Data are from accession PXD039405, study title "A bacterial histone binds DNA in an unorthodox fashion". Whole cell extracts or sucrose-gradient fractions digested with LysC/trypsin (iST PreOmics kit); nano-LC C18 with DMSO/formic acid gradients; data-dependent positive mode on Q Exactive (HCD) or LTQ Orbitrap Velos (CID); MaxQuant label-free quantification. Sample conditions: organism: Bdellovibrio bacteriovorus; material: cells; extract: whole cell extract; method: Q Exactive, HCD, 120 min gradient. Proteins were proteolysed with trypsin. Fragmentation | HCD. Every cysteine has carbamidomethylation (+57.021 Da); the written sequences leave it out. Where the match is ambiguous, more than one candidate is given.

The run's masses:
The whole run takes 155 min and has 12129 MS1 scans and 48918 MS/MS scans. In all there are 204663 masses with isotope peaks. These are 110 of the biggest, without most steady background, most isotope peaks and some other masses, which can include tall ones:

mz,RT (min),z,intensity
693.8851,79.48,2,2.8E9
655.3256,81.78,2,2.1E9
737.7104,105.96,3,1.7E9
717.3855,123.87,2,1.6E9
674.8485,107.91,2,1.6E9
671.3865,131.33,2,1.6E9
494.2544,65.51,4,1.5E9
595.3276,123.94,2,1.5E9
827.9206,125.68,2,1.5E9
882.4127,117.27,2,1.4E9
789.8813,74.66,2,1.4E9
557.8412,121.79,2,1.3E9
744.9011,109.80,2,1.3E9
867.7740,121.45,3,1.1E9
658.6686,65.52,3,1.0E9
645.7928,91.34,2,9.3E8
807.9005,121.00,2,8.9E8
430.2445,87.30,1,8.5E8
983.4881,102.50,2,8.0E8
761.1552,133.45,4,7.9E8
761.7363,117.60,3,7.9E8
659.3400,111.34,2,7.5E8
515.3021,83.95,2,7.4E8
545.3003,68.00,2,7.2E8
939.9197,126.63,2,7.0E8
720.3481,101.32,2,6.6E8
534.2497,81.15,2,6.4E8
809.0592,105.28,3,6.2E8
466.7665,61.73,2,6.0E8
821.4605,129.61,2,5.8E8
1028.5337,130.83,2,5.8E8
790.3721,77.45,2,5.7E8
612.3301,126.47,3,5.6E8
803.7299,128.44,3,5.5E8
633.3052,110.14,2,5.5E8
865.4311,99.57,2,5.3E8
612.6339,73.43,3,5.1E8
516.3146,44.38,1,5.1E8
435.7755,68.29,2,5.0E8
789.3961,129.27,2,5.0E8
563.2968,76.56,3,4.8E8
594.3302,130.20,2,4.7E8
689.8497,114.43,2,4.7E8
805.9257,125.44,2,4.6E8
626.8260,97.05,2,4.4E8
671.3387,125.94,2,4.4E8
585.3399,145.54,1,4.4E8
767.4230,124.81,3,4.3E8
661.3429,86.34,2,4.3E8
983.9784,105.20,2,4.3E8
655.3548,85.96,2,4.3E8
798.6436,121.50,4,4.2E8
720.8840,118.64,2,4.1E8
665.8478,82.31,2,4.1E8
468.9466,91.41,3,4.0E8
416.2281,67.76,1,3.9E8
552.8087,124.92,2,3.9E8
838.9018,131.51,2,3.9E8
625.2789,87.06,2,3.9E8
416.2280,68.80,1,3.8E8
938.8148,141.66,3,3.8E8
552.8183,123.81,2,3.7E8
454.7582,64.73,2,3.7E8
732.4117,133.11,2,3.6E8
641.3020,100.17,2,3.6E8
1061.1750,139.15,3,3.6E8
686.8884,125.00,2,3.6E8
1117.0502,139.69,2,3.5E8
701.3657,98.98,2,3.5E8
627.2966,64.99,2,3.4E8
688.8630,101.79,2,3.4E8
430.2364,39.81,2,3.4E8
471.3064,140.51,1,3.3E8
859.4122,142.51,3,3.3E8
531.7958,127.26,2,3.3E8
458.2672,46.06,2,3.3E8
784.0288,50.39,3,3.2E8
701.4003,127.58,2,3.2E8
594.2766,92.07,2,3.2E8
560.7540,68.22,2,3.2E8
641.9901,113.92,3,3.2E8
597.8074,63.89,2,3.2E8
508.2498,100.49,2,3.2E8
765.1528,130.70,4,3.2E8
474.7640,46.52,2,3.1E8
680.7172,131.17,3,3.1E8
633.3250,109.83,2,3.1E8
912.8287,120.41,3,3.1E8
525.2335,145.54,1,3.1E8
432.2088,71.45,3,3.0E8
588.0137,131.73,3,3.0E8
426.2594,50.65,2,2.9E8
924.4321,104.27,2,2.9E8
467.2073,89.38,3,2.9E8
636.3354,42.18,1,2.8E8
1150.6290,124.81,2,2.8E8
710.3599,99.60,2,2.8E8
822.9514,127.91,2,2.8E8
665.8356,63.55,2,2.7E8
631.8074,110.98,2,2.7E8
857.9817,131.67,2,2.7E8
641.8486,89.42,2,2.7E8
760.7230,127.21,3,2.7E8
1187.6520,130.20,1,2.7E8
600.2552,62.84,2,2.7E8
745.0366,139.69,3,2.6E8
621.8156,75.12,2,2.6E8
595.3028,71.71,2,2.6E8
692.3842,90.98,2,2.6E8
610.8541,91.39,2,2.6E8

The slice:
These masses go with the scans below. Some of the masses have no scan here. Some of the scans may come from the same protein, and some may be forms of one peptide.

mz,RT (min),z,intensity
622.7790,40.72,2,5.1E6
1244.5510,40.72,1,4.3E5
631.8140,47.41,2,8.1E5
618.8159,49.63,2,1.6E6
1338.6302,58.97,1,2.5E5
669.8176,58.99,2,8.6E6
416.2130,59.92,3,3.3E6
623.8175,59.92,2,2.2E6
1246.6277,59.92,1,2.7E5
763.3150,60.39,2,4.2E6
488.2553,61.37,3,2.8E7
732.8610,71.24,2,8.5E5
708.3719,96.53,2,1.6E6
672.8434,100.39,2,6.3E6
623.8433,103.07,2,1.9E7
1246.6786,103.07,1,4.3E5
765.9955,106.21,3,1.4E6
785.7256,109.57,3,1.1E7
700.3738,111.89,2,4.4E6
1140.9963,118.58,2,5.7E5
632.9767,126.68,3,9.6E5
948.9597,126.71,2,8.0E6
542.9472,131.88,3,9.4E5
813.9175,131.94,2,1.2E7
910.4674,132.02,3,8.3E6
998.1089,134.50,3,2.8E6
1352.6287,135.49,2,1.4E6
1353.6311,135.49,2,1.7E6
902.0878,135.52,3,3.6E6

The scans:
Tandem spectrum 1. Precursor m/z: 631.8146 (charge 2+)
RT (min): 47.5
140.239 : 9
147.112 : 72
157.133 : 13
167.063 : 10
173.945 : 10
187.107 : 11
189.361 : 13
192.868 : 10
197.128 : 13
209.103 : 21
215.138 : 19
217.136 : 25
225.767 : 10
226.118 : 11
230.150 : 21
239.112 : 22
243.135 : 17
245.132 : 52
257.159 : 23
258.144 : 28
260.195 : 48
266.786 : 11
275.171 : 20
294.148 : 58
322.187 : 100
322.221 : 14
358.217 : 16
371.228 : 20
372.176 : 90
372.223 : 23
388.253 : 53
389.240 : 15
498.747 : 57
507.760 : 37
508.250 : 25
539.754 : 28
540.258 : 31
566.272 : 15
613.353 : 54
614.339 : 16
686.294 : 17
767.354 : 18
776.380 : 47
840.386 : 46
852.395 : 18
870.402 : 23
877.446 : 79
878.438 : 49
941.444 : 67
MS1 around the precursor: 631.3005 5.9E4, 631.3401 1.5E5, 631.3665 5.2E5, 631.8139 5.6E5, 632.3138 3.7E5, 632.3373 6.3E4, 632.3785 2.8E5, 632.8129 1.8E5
Proposed peptide: IAHTFANDVM[Oxidation]K
ID confidence: firm
Not ruled out: none close
Labelled peaks: 147.112 (y1), 157.133 (a2), 230.150 (y2-64), 294.148 (y2), 322.187 (b3), 508.250 (y4), 539.754 (y9^2+), 540.258 (y9^2+ isotope), 566.272 (y10-18^2+), 840.386 (y7), 852.395 (b8-18), 870.402 (b8), 941.444 (y8)

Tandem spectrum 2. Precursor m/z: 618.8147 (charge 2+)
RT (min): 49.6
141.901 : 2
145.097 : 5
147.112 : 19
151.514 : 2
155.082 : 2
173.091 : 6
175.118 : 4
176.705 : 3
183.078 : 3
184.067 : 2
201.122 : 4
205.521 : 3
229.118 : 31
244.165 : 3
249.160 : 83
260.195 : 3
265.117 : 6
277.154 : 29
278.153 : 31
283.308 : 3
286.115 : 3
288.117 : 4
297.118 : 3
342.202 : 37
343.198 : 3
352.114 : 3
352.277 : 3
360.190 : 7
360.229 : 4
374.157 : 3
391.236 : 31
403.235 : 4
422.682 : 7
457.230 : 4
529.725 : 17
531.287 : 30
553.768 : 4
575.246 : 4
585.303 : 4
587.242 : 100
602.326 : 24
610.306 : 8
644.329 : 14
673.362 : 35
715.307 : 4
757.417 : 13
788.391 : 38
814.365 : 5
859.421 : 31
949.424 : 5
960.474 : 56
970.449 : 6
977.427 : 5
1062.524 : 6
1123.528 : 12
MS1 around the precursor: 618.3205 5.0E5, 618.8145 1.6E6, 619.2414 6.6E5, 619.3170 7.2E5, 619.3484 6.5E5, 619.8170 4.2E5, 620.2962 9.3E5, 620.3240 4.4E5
Proposed peptide: IYTADAAGNNVK
ID confidence: firm
Not ruled out: none close
Labelled peaks: 145.097 (int(TA-28)), 147.112 (y1), 155.082 (int(TA-18)), 173.091 (int(TA)), 249.160 (a2), 265.117 (int(YT)), 277.154 (b2), 286.115 (int(GNN)), 288.117 (int(TAD)), 343.198 (y3-17), 360.190 (b3-18), 360.229 (y3), 531.287 (y5), 553.768 (y11-17^2+), 585.303 (y6-17), 602.326 (y6), 610.306 (parent-17^2+), 673.362 (y7), 788.391 (y8), 859.421 (y9), 960.474 (y10), 1123.528 (y11)

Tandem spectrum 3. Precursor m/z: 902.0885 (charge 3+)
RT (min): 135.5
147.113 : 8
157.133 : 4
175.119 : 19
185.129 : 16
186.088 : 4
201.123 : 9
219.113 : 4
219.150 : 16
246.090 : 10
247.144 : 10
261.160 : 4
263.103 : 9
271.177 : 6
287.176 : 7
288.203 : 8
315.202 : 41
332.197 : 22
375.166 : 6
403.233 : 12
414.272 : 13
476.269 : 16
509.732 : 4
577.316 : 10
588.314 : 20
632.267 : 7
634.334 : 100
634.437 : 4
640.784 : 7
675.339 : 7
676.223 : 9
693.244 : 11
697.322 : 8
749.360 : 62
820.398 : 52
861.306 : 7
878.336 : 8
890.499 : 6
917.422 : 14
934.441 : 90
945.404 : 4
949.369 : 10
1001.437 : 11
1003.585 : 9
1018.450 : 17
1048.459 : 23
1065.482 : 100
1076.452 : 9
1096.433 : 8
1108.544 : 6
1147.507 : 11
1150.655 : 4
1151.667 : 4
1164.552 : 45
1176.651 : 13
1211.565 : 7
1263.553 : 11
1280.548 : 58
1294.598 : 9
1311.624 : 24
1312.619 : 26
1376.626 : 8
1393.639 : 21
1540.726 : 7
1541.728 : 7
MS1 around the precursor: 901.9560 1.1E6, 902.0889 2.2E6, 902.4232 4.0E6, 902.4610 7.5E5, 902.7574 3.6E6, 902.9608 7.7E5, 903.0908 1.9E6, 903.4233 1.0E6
Proposed peptide: IAFAGQSDNNFDIFVMNADGTGMIR
ID confidence: firm
Not ruled out: none close
Labelled peaks: 157.133 (a2), 175.119 (y1), 185.129 (b2), 186.088 (int(GQ)), 219.113 (int(AF)), 219.150 (int(FV-28)), 246.090 (int(MN)), 247.144 (int(FV)), 261.160 (int(IF)), 263.103 (int(FD)), 271.177 (y2-17), 288.203 (y2), 332.197 (b3), 403.233 (b4), 476.269 (y4), 577.316 (y5), 588.314 (b6), 634.334 (y6), 749.360 (y7), 820.398 (y8), 917.422 (y9-17), 934.441 (y9), 1001.437 (b10-17), 1018.450 (b10), 1048.459 (y10-17), 1065.482 (y10), 1147.507 (b11-18), 1164.552 (y11), 1280.548 (b12), 1294.598 (y12-17), 1311.624 (y12), 1312.619 (y12 isotope), 1393.639 (b13)

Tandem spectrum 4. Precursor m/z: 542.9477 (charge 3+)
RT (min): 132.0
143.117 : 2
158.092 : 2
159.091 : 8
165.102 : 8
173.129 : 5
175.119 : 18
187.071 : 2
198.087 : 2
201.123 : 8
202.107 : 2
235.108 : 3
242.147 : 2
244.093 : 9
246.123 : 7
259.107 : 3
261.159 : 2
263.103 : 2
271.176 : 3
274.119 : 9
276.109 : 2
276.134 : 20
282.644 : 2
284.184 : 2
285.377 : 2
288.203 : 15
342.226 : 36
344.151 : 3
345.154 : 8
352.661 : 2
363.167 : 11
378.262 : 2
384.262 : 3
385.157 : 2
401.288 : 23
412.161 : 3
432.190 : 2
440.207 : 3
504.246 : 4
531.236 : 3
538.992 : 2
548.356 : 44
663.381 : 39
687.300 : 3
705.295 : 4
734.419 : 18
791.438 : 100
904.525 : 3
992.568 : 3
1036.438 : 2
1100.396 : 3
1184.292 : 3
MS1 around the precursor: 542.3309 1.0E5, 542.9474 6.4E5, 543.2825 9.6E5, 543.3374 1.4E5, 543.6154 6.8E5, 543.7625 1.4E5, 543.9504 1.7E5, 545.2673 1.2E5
Proposed peptide: FQSWSSIGADFLIR
ID confidence: firm
Not ruled out: none close
Labelled peaks: 158.092 (y1-17), 159.091 (imm W), 173.129 (int(SI-28)), 175.119 (y1), 187.071 (int(AD)), 201.123 (int(SI)), 235.108 (int(DF-28)), 244.093 (int(GAD)), 246.123 (int(SW-28)), 259.107 (b2-17), 261.159 (int(FL)), 263.103 (int(DF)), 271.176 (y2-17), 274.119 (int(SW)), 276.134 (b2), 288.203 (y2), 345.154 (b3-18), 363.167 (b3), 384.262 (y3-17), 401.288 (y3), 531.236 (b4-18), 548.356 (y4), 663.381 (y5), 705.295 (b6-18), 734.419 (y6), 791.438 (y7), 904.525 (y8)

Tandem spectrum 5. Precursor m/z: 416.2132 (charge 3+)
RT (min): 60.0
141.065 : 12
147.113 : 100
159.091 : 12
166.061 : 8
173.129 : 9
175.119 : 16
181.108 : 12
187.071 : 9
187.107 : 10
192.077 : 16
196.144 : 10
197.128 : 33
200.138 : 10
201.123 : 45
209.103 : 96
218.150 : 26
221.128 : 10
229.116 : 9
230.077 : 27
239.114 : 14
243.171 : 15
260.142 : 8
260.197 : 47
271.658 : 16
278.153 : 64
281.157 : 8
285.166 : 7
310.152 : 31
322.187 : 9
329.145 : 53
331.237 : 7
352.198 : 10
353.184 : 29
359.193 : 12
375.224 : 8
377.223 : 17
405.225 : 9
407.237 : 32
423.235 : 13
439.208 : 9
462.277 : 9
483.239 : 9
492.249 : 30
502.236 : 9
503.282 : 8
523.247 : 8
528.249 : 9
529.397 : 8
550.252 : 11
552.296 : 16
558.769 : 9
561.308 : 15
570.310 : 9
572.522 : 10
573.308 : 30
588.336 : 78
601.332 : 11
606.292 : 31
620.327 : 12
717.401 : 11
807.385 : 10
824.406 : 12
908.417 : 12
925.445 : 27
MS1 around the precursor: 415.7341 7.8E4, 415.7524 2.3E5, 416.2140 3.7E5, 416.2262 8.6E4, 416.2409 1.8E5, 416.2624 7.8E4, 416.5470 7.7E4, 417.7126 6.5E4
Relative to scan 1, the neutral mass is about 16.00 Da lighter. Shared peaks include scan 1's b3 and y1. Shifted by that mass: scan 1's y2 to 278.153, y4 to 492.249, y8 to 925.445.
Proposed peptide: IAHTFANDVMK
ID confidence: firm
Not ruled out: none close
Labelled peaks: 147.113 (y1), 260.142 (y2-18), 278.153 (y2), 310.152 (int(AHT)), 322.187 (b3), 329.145 (int(NDV)), 377.223 (y3), 405.225 (b4-18), 423.235 (b4), 492.249 (y4), 523.247 (y9-17^2+), 552.296 (b5-18), 570.310 (b5), 606.292 (y5), 908.417 (y8-17), 925.445 (y8)

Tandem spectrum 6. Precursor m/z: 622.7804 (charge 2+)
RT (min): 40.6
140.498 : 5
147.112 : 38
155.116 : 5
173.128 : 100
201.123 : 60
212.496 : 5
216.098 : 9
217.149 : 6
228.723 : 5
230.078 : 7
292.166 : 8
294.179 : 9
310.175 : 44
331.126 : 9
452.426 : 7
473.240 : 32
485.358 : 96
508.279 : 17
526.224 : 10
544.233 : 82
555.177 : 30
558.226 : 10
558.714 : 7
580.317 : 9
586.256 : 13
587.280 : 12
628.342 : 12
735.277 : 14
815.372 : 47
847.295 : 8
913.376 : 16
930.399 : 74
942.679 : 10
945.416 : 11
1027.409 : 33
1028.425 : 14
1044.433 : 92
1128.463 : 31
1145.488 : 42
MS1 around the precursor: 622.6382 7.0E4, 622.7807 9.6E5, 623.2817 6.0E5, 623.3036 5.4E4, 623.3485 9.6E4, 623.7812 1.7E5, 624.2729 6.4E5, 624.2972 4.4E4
Proposed peptide: VTNDNNNYYK
ID confidence: firm
Not ruled out: none close
Labelled peaks: 147.112 (y1), 173.128 (a2), 201.123 (b2), 216.098 (int(TN)), 230.078 (int(ND)), 292.166 (y2-18), 310.175 (y2), 331.126 (int(TND)), 473.240 (y3), 526.224 (b5-18), 544.233 (b5), 587.280 (y4), 815.372 (y6), 913.376 (y7-17), 930.399 (y7), 1027.409 (y8-17), 1044.433 (y8), 1128.463 (y9-17), 1145.488 (y9)

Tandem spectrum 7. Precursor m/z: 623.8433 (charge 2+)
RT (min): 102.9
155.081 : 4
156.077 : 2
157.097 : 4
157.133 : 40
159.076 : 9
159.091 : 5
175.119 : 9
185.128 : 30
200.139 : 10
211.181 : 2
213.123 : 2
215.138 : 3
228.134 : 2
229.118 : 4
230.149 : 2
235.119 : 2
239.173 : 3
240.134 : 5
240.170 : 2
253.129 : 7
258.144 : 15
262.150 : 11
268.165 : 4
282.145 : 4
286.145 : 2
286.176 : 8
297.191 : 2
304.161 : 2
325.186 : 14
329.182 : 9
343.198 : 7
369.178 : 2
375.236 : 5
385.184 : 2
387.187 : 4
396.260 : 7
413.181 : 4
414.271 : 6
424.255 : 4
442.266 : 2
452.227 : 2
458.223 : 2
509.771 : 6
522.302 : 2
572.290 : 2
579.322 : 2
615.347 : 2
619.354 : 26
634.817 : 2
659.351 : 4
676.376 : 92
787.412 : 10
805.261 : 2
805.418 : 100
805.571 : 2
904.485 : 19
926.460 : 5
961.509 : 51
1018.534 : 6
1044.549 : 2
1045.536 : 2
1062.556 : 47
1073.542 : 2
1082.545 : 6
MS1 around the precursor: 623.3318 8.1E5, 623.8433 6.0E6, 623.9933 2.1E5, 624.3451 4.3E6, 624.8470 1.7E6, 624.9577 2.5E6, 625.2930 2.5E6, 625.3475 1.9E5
Proposed peptide: ALTGVEGPFLSR
ID confidence: firm
Not ruled out: none close
Labelled peaks: 155.081 (int(GP)), 157.097 (int(GV)), 157.133 (a2), 159.076 (int(TG)), 175.119 (y1), 185.128 (b2), 215.138 (int(LT)), 229.118 (int(VE)), 240.134 (int(TGV-18)), 258.144 (int(TGV)), 262.150 (y2), 268.165 (b3-18), 286.176 (b3), 325.186 (b4-18), 343.198 (b4), 375.236 (y3), 387.187 (int(TGVE)), 414.271 (a5), 424.255 (b5-18), 442.266 (b5), 522.302 (y4), 579.322 (y11-18^2+), 619.354 (y5), 659.351 (y6-17), 676.376 (y6), 787.412 (y7-18), 805.418 (y7), 904.485 (y8), 961.509 (y9), 1044.549 (y10-18), 1045.536 (y10-17), 1062.556 (y10)

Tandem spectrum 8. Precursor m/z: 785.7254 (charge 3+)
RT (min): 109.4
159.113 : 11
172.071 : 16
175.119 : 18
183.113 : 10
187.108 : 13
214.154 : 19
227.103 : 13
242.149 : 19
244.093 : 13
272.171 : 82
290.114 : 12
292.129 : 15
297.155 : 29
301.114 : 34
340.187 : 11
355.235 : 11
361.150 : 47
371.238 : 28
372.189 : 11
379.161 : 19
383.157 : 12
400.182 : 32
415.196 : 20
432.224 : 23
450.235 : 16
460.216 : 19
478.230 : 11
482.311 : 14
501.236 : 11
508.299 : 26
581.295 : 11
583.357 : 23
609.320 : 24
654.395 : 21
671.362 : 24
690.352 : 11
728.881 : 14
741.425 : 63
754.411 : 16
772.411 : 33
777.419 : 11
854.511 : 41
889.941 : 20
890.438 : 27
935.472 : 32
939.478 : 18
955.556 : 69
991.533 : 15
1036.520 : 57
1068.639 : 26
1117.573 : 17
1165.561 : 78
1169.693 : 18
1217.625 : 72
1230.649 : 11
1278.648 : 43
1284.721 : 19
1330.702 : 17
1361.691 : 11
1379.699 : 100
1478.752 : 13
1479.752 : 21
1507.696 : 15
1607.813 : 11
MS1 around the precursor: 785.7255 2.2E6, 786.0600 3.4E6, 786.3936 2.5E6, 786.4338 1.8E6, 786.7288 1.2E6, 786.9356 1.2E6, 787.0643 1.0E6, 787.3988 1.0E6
Proposed peptide: AGYSVVGNEVTLETYTYHVPR
ID confidence: firm
Not ruled out: none close
Labelled peaks: 159.113 (int(SV-28)), 172.071 (int(GN)), 175.119 (y1), 187.108 (int(SV)), 244.093 (int(NE)), 272.171 (y2), 292.129 (b3), 301.114 (int(GNE)), 361.150 (b4-18), 371.238 (y3), 379.161 (b4), 400.182 (int(VGNE)), 450.235 (a5), 460.216 (b5-18), 478.230 (b5), 508.299 (y4), 671.362 (y5), 690.352 (y11^2+), 772.411 (y6), 889.941 (y15^2+), 890.438 (y15^2+ isotope), 935.472 (y7), 939.478 (y16^2+), 1036.520 (y8), 1165.561 (y9), 1278.648 (y10), 1361.691 (y11-18), 1379.699 (y11), 1478.752 (y12), 1479.752 (y12 isotope), 1607.813 (y13)

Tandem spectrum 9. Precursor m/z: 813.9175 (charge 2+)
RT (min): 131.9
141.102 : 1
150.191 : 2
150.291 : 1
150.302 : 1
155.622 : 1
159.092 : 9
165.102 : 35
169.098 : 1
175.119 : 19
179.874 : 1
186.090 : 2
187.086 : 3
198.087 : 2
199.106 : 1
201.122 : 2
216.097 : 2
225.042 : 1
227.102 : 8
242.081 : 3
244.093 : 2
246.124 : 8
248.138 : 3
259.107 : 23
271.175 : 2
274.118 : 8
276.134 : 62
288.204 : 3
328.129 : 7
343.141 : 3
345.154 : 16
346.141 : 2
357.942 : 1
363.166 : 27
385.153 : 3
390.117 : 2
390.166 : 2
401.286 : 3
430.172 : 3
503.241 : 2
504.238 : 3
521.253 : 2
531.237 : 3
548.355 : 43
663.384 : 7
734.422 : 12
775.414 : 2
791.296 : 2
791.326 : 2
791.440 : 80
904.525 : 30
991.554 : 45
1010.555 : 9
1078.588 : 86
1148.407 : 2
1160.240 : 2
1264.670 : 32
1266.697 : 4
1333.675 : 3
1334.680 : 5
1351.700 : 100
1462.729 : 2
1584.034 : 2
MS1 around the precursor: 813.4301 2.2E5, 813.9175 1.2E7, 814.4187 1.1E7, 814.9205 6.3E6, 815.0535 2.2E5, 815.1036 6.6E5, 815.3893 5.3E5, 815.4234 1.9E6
The same neutral mass as scan 4, in a different charge state and at about the same time. Shared peaks include that scan's y1, y2, y3, y4, y5, y6, y7 and y8.
Proposed peptide: FQSWSSIGADFLIR
ID confidence: firm
Not ruled out: none close
Labelled peaks: 159.092 (imm W), 175.119 (y1), 198.087 (int(QS-18)), 201.122 (int(SI)), 216.097 (int(QS)), 244.093 (int(GAD)), 246.124 (int(SW-28)), 248.138 (a2), 259.107 (b2-17), 271.175 (y2-17), 274.118 (int(SW)), 276.134 (b2), 288.204 (y2), 345.154 (b3-18), 346.141 (b3-17), 363.166 (b3), 401.286 (y3), 531.237 (b4-18), 548.355 (y4), 663.384 (y5), 734.422 (y6), 791.440 (y7), 904.525 (y8), 991.554 (y9), 1078.588 (y10), 1264.670 (y11), 1334.680 (y12-17), 1351.700 (y12), 1462.729 (y13-17)

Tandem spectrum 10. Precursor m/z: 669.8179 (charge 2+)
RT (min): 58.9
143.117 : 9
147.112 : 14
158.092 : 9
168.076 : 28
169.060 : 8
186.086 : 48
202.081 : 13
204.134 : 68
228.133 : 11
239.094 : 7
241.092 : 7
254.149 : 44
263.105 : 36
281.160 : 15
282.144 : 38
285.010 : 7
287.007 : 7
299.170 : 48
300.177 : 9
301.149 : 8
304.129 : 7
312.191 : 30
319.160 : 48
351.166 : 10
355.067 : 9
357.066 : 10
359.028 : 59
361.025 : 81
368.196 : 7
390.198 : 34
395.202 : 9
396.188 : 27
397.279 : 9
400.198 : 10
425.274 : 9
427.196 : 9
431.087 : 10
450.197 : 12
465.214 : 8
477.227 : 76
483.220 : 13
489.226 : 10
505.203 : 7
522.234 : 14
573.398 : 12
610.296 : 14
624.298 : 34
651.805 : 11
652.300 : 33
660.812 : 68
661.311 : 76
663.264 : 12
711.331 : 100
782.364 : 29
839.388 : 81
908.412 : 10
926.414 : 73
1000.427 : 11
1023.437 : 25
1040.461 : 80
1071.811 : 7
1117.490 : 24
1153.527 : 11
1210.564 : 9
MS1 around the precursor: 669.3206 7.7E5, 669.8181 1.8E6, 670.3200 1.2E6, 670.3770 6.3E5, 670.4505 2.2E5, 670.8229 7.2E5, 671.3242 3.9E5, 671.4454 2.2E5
Proposed peptide: QGINSGASFSADGK
ID confidence: firm
Not ruled out: none close
Labelled peaks: 147.112 (y1), 158.092 (a2), 168.076 (b2-18), 169.060 (b2-17), 186.086 (b2), 202.081 (int(NS)), 204.134 (y2), 228.133 (int(IN)), 281.160 (b3-18), 282.144 (b3-17), 299.170 (b3), 301.149 (y3-18), 319.160 (y3), 390.198 (y4), 395.202 (b4-18), 396.188 (b4-17), 477.227 (y5), 483.220 (b5-17), 610.296 (b7-18), 624.298 (y6), 660.812 (parent-18^2+), 661.311 (parent-17^2+), 711.331 (y7), 782.364 (y8), 839.388 (y9), 908.412 (y10-18), 926.414 (y10), 1023.437 (y11-17), 1040.461 (y11), 1117.490 (b12-18), 1153.527 (y12), 1210.564 (y13)

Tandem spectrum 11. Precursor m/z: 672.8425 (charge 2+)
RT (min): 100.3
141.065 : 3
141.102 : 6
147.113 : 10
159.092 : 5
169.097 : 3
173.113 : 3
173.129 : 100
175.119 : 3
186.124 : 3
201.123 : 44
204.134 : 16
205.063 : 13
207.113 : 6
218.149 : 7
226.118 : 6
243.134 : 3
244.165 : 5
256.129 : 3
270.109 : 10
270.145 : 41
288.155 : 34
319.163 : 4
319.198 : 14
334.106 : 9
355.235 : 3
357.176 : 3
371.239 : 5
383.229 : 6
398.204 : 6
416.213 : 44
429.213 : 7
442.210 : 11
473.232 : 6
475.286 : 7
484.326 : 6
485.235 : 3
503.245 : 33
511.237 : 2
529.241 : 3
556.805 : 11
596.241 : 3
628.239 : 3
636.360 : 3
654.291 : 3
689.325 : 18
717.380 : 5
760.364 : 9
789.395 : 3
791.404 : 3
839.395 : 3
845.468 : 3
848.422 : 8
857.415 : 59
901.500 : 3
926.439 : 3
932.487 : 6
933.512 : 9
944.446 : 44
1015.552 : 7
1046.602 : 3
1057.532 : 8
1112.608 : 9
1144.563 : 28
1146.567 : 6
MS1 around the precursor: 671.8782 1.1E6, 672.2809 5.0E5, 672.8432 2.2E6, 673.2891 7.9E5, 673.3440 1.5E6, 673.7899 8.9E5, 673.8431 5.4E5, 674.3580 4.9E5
Proposed peptide: SISISPAWSPDGK
ID confidence: firm
Not ruled out: none close
Labelled peaks: 141.102 (int(PA-28)), 147.113 (y1), 159.092 (imm W), 169.097 (int(PA)), 173.129 (a2), 186.124 (y2-18), 201.123 (b2), 204.134 (y2), 256.129 (int(SPA)), 270.109 (int(PDG)), 270.145 (b3-18), 288.155 (b3), 319.163 (y3), 383.229 (b4-18), 398.204 (y4-18), 416.213 (y4), 429.213 (y8^2+), 442.210 (int(SPAW)), 485.235 (y5-18), 503.245 (y5), 654.291 (int(PAWSPD)), 689.325 (y6), 760.364 (y7), 857.415 (y8), 926.439 (y9-18), 944.446 (y9), 1057.532 (y10), 1144.563 (y11)

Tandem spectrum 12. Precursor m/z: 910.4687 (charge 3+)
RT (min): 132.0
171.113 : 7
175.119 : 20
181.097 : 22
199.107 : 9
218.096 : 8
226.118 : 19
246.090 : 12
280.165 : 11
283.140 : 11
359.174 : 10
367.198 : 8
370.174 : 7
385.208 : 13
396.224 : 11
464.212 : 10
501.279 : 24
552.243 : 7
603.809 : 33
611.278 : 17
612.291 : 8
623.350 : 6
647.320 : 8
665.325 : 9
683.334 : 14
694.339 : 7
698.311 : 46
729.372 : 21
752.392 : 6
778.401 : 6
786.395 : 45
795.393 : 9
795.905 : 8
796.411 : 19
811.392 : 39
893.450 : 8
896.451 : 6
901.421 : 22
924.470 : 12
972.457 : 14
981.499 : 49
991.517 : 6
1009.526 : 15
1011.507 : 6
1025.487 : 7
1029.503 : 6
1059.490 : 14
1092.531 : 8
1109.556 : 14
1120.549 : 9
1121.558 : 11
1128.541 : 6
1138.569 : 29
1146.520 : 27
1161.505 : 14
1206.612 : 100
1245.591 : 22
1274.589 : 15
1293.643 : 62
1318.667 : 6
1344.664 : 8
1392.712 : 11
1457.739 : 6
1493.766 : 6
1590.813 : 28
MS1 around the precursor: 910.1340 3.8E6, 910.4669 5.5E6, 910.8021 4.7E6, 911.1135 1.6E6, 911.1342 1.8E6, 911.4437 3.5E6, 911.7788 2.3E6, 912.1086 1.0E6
Proposed peptide: ITN[Deamidated]GPAGALNVEPTVSPQGLLSFSSDR picked at isotope +1
ID confidence: good
Not ruled out: none close
Labelled peaks: 171.113 (int(GL)), 175.119 (y1), 181.097 (int(PT-18)), 199.107 (int(PT)), 226.118 (int(PQ)), 283.140 (int(PQG)), 370.174 (int(SPQG)), 385.208 (int(PTVS)), 396.224 (int(PQGL)), 464.212 (y4), 603.809 (y11^2+), 611.278 (y5), 612.291 (b7), 647.320 (y12^2+), 665.325 (b8-18), 683.334 (b8), 698.311 (y6), 778.401 (b9-18), 795.905 (y15^2+), 796.411 (b9), 811.392 (y7), 924.470 (y8), 981.499 (y9), 991.517 (b11-18), 1009.526 (b11), 1092.531 (y10-17), 1109.556 (y10), 1120.549 (b12-18), 1121.558 (b12-17), 1138.569 (b12), 1206.612 (y11), 1293.643 (y12), 1318.667 (b14-18), 1392.712 (y13), 1493.766 (y14), 1590.813 (y15)

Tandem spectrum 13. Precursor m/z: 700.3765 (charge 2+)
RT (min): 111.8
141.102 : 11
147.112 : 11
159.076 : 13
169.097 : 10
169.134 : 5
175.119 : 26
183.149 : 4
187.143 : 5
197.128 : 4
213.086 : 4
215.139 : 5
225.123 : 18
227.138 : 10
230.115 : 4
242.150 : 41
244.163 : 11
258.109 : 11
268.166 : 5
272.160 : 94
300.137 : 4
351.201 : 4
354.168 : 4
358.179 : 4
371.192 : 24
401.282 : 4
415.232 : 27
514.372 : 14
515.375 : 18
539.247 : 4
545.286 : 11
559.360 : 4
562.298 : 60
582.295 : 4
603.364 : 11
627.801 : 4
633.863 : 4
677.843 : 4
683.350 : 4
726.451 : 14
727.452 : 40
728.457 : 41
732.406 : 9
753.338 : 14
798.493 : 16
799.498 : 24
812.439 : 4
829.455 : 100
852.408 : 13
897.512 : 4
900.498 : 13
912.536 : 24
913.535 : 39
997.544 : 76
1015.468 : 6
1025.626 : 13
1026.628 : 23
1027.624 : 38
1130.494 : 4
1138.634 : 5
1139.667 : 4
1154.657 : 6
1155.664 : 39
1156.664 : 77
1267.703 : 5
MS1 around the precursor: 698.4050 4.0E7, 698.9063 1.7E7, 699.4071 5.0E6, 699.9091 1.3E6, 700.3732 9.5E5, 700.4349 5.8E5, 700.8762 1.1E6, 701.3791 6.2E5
Proposed peptide: TGLMPAPGLPNGFK
ID confidence: firm
Not ruled out: none close
Labelled peaks: 147.112 (y1), 159.076 (b2), 244.163 (a3), 268.166 (int(PGL)), 272.160 (b3), 300.137 (int(MPA)), 351.201 (y3), 415.232 (y8^2+), 562.298 (y5), 732.406 (y7), 829.455 (y8), 900.498 (y9), 997.544 (y10)

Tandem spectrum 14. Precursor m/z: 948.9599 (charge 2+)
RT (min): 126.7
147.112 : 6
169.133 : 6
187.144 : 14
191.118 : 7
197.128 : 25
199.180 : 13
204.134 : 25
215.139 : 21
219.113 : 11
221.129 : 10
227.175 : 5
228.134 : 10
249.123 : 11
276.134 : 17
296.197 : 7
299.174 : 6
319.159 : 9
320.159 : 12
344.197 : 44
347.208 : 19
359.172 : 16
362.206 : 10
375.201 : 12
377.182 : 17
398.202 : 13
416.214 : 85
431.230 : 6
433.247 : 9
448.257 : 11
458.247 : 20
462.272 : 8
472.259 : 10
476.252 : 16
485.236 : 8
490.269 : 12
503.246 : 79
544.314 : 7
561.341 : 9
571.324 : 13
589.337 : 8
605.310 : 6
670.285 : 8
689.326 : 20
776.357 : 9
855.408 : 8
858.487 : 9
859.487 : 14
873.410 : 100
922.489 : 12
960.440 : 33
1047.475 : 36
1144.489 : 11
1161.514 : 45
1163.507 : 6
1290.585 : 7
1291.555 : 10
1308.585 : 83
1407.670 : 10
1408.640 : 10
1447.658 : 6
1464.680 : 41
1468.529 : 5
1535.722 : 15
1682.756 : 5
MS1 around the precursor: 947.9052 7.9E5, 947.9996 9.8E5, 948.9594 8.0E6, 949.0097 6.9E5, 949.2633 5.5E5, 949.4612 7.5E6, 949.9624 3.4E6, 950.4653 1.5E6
Proposed peptide: ITFAGVFNSSPSWSPDGK
ID confidence: firm
Not ruled out: none close
Labelled peaks: 147.112 (y1), 187.144 (a2), 191.118 (int(FA-28)), 197.128 (b2-18), 204.134 (y2), 215.139 (b2), 219.113 (int(FA)), 221.129 (int(TF-28)), 228.134 (int(AGV)), 249.123 (int(TF)), 276.134 (int(FAG)), 319.159 (y3), 320.159 (int(TFA)), 344.197 (b3-18), 362.206 (b3), 375.201 (int(FAGV)), 377.182 (int(TFAG)), 398.202 (y4-18), 416.214 (y4), 433.247 (b4), 462.272 (a5), 472.259 (b5-18), 485.236 (y5-18), 490.269 (b5), 503.246 (y5), 561.341 (a6), 571.324 (b6-18), 589.337 (b6), 670.285 (int(PSWSPD)), 689.326 (y6), 776.357 (y7), 855.408 (y8-18), 873.410 (y8), 960.440 (y9), 1047.475 (y10), 1144.489 (y11-17), 1161.514 (y11), 1290.585 (y12-18), 1291.555 (y12-17), 1308.585 (y12), 1407.670 (y13), 1447.658 (y14-17), 1464.680 (y14), 1535.722 (y15), 1682.756 (y16)

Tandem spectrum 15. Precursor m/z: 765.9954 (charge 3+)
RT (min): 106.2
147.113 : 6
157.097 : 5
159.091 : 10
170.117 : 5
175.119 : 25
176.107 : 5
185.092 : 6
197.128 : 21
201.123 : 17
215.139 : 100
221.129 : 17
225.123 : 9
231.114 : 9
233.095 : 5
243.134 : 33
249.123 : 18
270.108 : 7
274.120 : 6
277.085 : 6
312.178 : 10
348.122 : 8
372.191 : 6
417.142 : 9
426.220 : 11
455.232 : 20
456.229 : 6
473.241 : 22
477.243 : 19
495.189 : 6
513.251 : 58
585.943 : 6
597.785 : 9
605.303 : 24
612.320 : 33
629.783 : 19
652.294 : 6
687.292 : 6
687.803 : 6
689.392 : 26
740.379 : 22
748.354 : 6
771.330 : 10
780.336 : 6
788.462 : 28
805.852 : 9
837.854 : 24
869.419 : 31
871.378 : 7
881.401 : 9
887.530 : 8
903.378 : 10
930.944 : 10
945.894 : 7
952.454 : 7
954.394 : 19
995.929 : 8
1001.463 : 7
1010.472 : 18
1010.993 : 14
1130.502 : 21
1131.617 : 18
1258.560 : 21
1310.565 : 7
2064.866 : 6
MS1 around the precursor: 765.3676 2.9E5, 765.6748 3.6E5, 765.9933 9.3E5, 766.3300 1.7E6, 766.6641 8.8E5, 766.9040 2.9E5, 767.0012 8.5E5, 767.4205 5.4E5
Proposed peptide: EIFTMDWDGANM[Oxidation]EQVSNHR
ID confidence: firm
Not ruled out: none close
Labelled peaks: 159.091 (imm W), 175.119 (y1), 215.139 (a2), 221.129 (int(FT-28)), 225.123 (b2-18), 231.114 (int(FT-18)), 233.095 (int(TM)), 243.134 (b2), 249.123 (int(FT)), 277.085 (int(M[Oxidation]E)), 312.178 (y2), 348.122 (int(TMD)), 372.191 (b3-18), 417.142 (int(DWD)), 426.220 (y3), 473.241 (b4-18), 495.189 (int(FTMD)), 513.251 (y4), 597.785 (y11-64^2+), 612.320 (y5), 629.783 (y11^2+), 687.292 (y12^2+), 740.379 (y6), 771.330 (y13-18^2+), 780.336 (y13^2+), 805.852 (y14-64^2+), 837.854 (y14^2+), 869.419 (y7), 903.378 (y15^2+), 952.454 (y8-64), 1130.502 (y9), 1258.560 (y11)

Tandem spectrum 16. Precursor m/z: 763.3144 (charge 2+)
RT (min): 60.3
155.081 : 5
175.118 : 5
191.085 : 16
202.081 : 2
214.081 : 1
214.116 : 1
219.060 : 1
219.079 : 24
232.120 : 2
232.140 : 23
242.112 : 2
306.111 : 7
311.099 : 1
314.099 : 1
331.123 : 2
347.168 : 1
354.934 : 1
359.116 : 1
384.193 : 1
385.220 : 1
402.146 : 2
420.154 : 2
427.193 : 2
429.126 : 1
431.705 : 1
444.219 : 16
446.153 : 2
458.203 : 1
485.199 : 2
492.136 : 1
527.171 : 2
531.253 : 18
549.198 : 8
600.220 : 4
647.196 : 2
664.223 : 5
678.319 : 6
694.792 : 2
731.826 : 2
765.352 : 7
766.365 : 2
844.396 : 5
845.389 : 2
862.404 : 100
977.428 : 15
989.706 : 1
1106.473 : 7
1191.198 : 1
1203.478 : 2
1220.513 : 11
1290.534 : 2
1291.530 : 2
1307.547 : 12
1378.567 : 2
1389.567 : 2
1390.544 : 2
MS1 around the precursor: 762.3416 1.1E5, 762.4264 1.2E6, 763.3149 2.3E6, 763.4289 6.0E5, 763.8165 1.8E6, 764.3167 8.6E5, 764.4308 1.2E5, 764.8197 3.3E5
Proposed peptide: M[Oxidation]ASNEDPSFSPDGR
ID confidence: fair
Not ruled out: MSSNEDPSFSPDGR (speculative)
The fragments do not clearly separate these candidates.
Labelled peaks for the first candidate: 155.081 (b2-64), 175.118 (y1), 191.085 (a2), 202.081 (int(SN)), 219.079 (b2), 232.140 (y2), 242.112 (b3-64), 306.111 (b3), 331.123 (int(SNE)), 347.168 (y3), 359.116 (int(NED)), 402.146 (b4-18), 420.154 (b4), 427.193 (y4-17), 431.705 (y8^2+), 444.219 (y4), 446.153 (int(SNED)), 485.199 (b5-64), 531.253 (y5), 549.198 (b5), 647.196 (b6-17), 664.223 (b6), 678.319 (y6), 765.352 (y7), 844.396 (y8-18), 862.404 (y8), 977.428 (y9), 1106.473 (y10), 1203.478 (y11-17), 1220.513 (y11), 1307.547 (y12)

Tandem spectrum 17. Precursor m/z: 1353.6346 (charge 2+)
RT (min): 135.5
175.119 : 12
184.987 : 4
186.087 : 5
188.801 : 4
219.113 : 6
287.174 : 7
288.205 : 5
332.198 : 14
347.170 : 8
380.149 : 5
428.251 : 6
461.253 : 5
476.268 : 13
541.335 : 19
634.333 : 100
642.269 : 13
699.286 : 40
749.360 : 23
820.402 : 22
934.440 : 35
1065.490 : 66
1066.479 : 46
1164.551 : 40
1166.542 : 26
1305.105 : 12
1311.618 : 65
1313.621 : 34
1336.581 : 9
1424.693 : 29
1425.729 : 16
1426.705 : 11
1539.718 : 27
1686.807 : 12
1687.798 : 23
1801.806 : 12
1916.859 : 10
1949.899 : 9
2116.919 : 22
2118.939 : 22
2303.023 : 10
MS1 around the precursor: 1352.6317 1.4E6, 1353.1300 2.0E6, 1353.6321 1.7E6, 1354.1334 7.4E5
Proposed peptide: IAFAGQSDNNFDIFVMNADGTGMIR picked at isotope +2
ID confidence: good
Not ruled out: none close
Labelled peaks: 175.119 (y1), 186.087 (int(GQ)), 219.113 (int(AF)), 288.205 (y2), 332.198 (b3), 347.170 (int(AFAG)), 476.268 (y4), 634.333 (y6), 749.360 (y7), 820.402 (y8), 934.440 (y9), 1065.490 (y10), 1164.551 (y11), 1311.618 (y12), 1424.693 (y13), 1539.718 (y14), 1686.807 (y15), 1687.798 (y15 isotope), 2116.919 (y19)

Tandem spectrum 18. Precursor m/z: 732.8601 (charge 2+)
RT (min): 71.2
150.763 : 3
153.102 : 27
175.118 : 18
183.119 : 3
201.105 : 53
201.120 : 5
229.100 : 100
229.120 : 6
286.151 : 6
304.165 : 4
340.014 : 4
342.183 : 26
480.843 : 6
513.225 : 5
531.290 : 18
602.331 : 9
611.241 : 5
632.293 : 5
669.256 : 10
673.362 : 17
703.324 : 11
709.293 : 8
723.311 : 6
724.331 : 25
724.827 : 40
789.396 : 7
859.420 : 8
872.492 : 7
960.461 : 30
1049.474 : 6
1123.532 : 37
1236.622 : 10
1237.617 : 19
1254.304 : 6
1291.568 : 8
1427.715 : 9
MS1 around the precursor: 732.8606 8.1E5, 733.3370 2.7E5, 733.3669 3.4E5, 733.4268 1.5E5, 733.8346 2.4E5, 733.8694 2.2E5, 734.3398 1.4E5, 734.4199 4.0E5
Against scan 2, this peptide measures about 228.09 Da heavier. Shared peaks include that scan's y5, y6, y7, y9, y10 and y11.
Proposed peptide: PMIYTADAAGNNVK
ID confidence: firm
Not ruled out: none close
Labelled peaks: 201.105 (a2), 229.100 (b2), 342.183 (b3), 531.290 (y5), 602.331 (y6), 673.362 (y7), 859.420 (y9), 960.461 (y10), 1123.532 (y11), 1236.622 (y12)

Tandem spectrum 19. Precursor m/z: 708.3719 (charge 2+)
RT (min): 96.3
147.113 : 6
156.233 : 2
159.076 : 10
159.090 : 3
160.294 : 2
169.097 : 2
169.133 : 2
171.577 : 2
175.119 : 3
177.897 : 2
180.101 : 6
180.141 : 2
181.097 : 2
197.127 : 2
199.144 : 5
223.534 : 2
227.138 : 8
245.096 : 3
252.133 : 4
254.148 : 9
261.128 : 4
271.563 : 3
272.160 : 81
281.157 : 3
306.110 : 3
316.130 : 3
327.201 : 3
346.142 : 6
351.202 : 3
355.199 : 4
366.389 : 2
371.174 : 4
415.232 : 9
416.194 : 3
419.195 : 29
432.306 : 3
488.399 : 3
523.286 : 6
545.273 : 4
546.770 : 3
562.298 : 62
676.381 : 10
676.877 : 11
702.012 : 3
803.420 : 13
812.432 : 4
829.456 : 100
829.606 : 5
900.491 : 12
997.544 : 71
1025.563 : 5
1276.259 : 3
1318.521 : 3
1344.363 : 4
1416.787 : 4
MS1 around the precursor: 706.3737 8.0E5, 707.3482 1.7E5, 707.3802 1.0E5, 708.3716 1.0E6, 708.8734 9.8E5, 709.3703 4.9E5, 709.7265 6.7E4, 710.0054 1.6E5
Relative to scan 13, the neutral mass is about 15.99 Da heavier. Recurring here: that scan's b3, y1, y3, y5, y8, y8^2+, y9 and y10.
Proposed peptide: TGLM[Oxidation]PAPGLPNGFK
ID confidence: firm
Not ruled out: none close
Labelled peaks: 147.113 (y1), 159.076 (b2), 169.097 (int(PA)), 245.096 (int(M[Oxidation]P)), 254.148 (b3-18), 261.128 (int(LM[Oxidation])), 272.160 (b3), 316.130 (int(M[Oxidation]PA)), 351.202 (y3), 355.199 (b4-64), 415.232 (y8^2+), 416.194 (int(PNGF)), 419.195 (b4), 523.286 (b6-64), 545.273 (y5-17), 562.298 (y5), 812.432 (y8-17), 829.456 (y8), 900.491 (y9), 997.544 (y10)

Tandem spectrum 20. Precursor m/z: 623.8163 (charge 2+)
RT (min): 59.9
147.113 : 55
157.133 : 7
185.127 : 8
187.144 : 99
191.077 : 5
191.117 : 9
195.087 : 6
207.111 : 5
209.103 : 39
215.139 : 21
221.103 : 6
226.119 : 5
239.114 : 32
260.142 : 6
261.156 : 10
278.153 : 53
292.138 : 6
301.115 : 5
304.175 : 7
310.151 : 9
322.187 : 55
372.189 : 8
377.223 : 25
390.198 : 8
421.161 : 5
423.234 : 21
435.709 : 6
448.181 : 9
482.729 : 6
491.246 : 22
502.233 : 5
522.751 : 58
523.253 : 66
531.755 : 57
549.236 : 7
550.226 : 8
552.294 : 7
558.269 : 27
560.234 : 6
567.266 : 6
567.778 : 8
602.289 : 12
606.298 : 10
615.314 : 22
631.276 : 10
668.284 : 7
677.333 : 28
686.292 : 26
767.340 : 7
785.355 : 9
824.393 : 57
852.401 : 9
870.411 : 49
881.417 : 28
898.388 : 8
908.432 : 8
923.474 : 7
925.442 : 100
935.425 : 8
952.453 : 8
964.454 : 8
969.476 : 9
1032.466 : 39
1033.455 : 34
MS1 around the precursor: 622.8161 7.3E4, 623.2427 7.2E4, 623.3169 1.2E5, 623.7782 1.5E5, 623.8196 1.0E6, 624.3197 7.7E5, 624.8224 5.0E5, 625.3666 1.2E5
The same neutral mass as scan 5, at another charge and at about the same time. The peaks in common include scan 5's b3, b4, y1, y2, y3, y5 and y8.
Proposed peptide: IAHTFANDVMK
ID confidence: firm
Not ruled out: none close
Labelled peaks: 147.113 (y1), 157.133 (a2), 185.127 (b2), 209.103 (int(AH)), 221.103 (int(HT-18)), 239.114 (int(HT)), 260.142 (y2-18), 278.153 (y2), 292.138 (int(AHT-18)), 301.115 (int(AND)), 304.175 (b3-18), 310.151 (int(AHT)), 322.187 (b3), 377.223 (y3), 423.234 (b4), 435.709 (b8^2+), 448.181 (int(FAND)), 522.751 (y9-18^2+), 523.253 (y9-18^2+ isotope), 531.755 (y9^2+), 552.294 (b5-18), 558.269 (y10-18^2+), 567.266 (y10^2+), 606.298 (y5), 677.333 (y6), 824.393 (y7), 852.401 (b8-18), 870.411 (b8), 925.442 (y8), 952.453 (b9-17), 969.476 (b9)

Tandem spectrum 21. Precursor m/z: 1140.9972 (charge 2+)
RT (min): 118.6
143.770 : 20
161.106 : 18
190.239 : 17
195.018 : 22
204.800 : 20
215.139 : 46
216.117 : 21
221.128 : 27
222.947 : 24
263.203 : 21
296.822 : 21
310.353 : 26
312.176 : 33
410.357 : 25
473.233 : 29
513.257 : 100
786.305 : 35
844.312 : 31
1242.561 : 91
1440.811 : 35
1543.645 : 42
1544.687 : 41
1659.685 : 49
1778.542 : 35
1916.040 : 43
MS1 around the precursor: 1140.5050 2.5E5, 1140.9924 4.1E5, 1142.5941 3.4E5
Proposed peptide: EIFTMDWDGANMEQVSNHR picked at isotope +1
ID confidence: tentative
Not ruled out: none close
Labelled peaks: 215.139 (a2), 312.176 (y2), 473.233 (b4-18), 513.257 (y4), 1242.561 (y11), 1543.645 (y13)

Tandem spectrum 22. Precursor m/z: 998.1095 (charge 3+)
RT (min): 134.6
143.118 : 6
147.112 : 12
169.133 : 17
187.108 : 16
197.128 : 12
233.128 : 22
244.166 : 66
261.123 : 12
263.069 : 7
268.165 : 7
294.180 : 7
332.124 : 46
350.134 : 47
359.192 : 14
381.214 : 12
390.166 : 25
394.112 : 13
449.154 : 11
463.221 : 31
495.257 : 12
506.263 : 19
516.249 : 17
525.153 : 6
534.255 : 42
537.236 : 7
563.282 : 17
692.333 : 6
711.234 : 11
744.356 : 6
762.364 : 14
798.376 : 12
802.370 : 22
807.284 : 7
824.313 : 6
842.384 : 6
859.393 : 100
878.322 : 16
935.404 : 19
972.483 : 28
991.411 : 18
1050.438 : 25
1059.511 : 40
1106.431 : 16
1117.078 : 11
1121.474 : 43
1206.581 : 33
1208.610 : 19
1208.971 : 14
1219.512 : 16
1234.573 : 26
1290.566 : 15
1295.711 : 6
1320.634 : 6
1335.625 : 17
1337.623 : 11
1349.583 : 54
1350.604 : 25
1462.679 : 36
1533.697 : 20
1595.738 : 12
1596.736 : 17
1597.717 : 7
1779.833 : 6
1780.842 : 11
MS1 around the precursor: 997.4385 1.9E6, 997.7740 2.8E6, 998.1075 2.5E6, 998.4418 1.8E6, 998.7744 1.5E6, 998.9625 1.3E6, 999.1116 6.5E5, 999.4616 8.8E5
Proposed peptide: no peptide assigned
Part of the spectrum fits: DSFLALDLADNEEGFDPK [z=2] - 147.112 (y1), 244.166 (y2), 350.134 (b3), 359.192 (y3), 463.221 (b4), 506.263 (y4), 534.255 (b5), 563.282 (y5), 762.364 (b7), 935.404 (y8), 1050.438 (y9), 1121.474 (y10), 1349.583 (y12), 1462.679 (y13)

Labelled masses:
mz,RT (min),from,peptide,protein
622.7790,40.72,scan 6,VTNDNNNYYK,tolB
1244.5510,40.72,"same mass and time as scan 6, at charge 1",VTNDNNNYYK,tolB
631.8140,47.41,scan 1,IAHTFANDVM[Oxidation]K,tolB
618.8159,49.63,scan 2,IYTADAAGNNVK,tolB
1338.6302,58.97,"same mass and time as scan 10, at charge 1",QGINSGASFSADGK,tolB
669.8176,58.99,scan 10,QGINSGASFSADGK,tolB
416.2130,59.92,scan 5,IAHTFANDVMK,tolB
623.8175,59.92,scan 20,IAHTFANDVMK,tolB
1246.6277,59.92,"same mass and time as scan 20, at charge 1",IAHTFANDVMK,tolB
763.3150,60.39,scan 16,M[Oxidation]ASNEDPSFSPDGR (uncertain),"tolB, if the peptide is right"
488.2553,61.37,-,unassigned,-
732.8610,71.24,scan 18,PMIYTADAAGNNVK,tolB
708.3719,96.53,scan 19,TGLM[Oxidation]PAPGLPNGFK,tolB
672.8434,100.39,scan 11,SISISPAWSPDGK,tolB
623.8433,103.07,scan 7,ALTGVEGPFLSR,tolB
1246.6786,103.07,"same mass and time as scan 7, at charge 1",ALTGVEGPFLSR,tolB
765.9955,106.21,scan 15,EIFTMDWDGANM[Oxidation]EQVSNHR,tolB
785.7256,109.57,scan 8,AGYSVVGNEVTLETYTYHVPR,tolB
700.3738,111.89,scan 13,TGLMPAPGLPNGFK,tolB
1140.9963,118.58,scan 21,EIFTMDWDGANMEQVSNHR picked at isotope +1 (uncertain),"tolB, if the peptide is right"
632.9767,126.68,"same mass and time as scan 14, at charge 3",ITFAGVFNSSPSWSPDGK,tolB
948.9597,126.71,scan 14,ITFAGVFNSSPSWSPDGK,tolB
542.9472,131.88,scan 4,FQSWSSIGADFLIR,tolB
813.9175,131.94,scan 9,FQSWSSIGADFLIR,tolB
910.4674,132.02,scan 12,ITN[Deamidated]GPAGALNVEPTVSPQGLLSFSSDR picked at isotope +1,tolB
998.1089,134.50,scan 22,unassigned,-
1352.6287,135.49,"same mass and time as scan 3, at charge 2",IAFAGQSDNNFDIFVMNADGTGMIR,tolB
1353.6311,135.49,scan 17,IAFAGQSDNNFDIFVMNADGTGMIR picked at isotope +2,tolB
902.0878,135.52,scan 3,IAFAGQSDNNFDIFVMNADGTGMIR,tolB

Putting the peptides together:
- Scans 1, 2, 3, 4, 5, 6, 7, 8, 9, 10, 11, 12, 13, 14, 15, 17, 18, 19 and 20: 14 peptides of Tol-Pal system protein TolB (tolB, Q6MRB2). These scans cover residues 94-142, 161-183, 197-228, 265-278, 305-331, 335-348, 350-367, 369-393 and 444-453 of its 461 residues. Scans 16 and 21 may belong here too.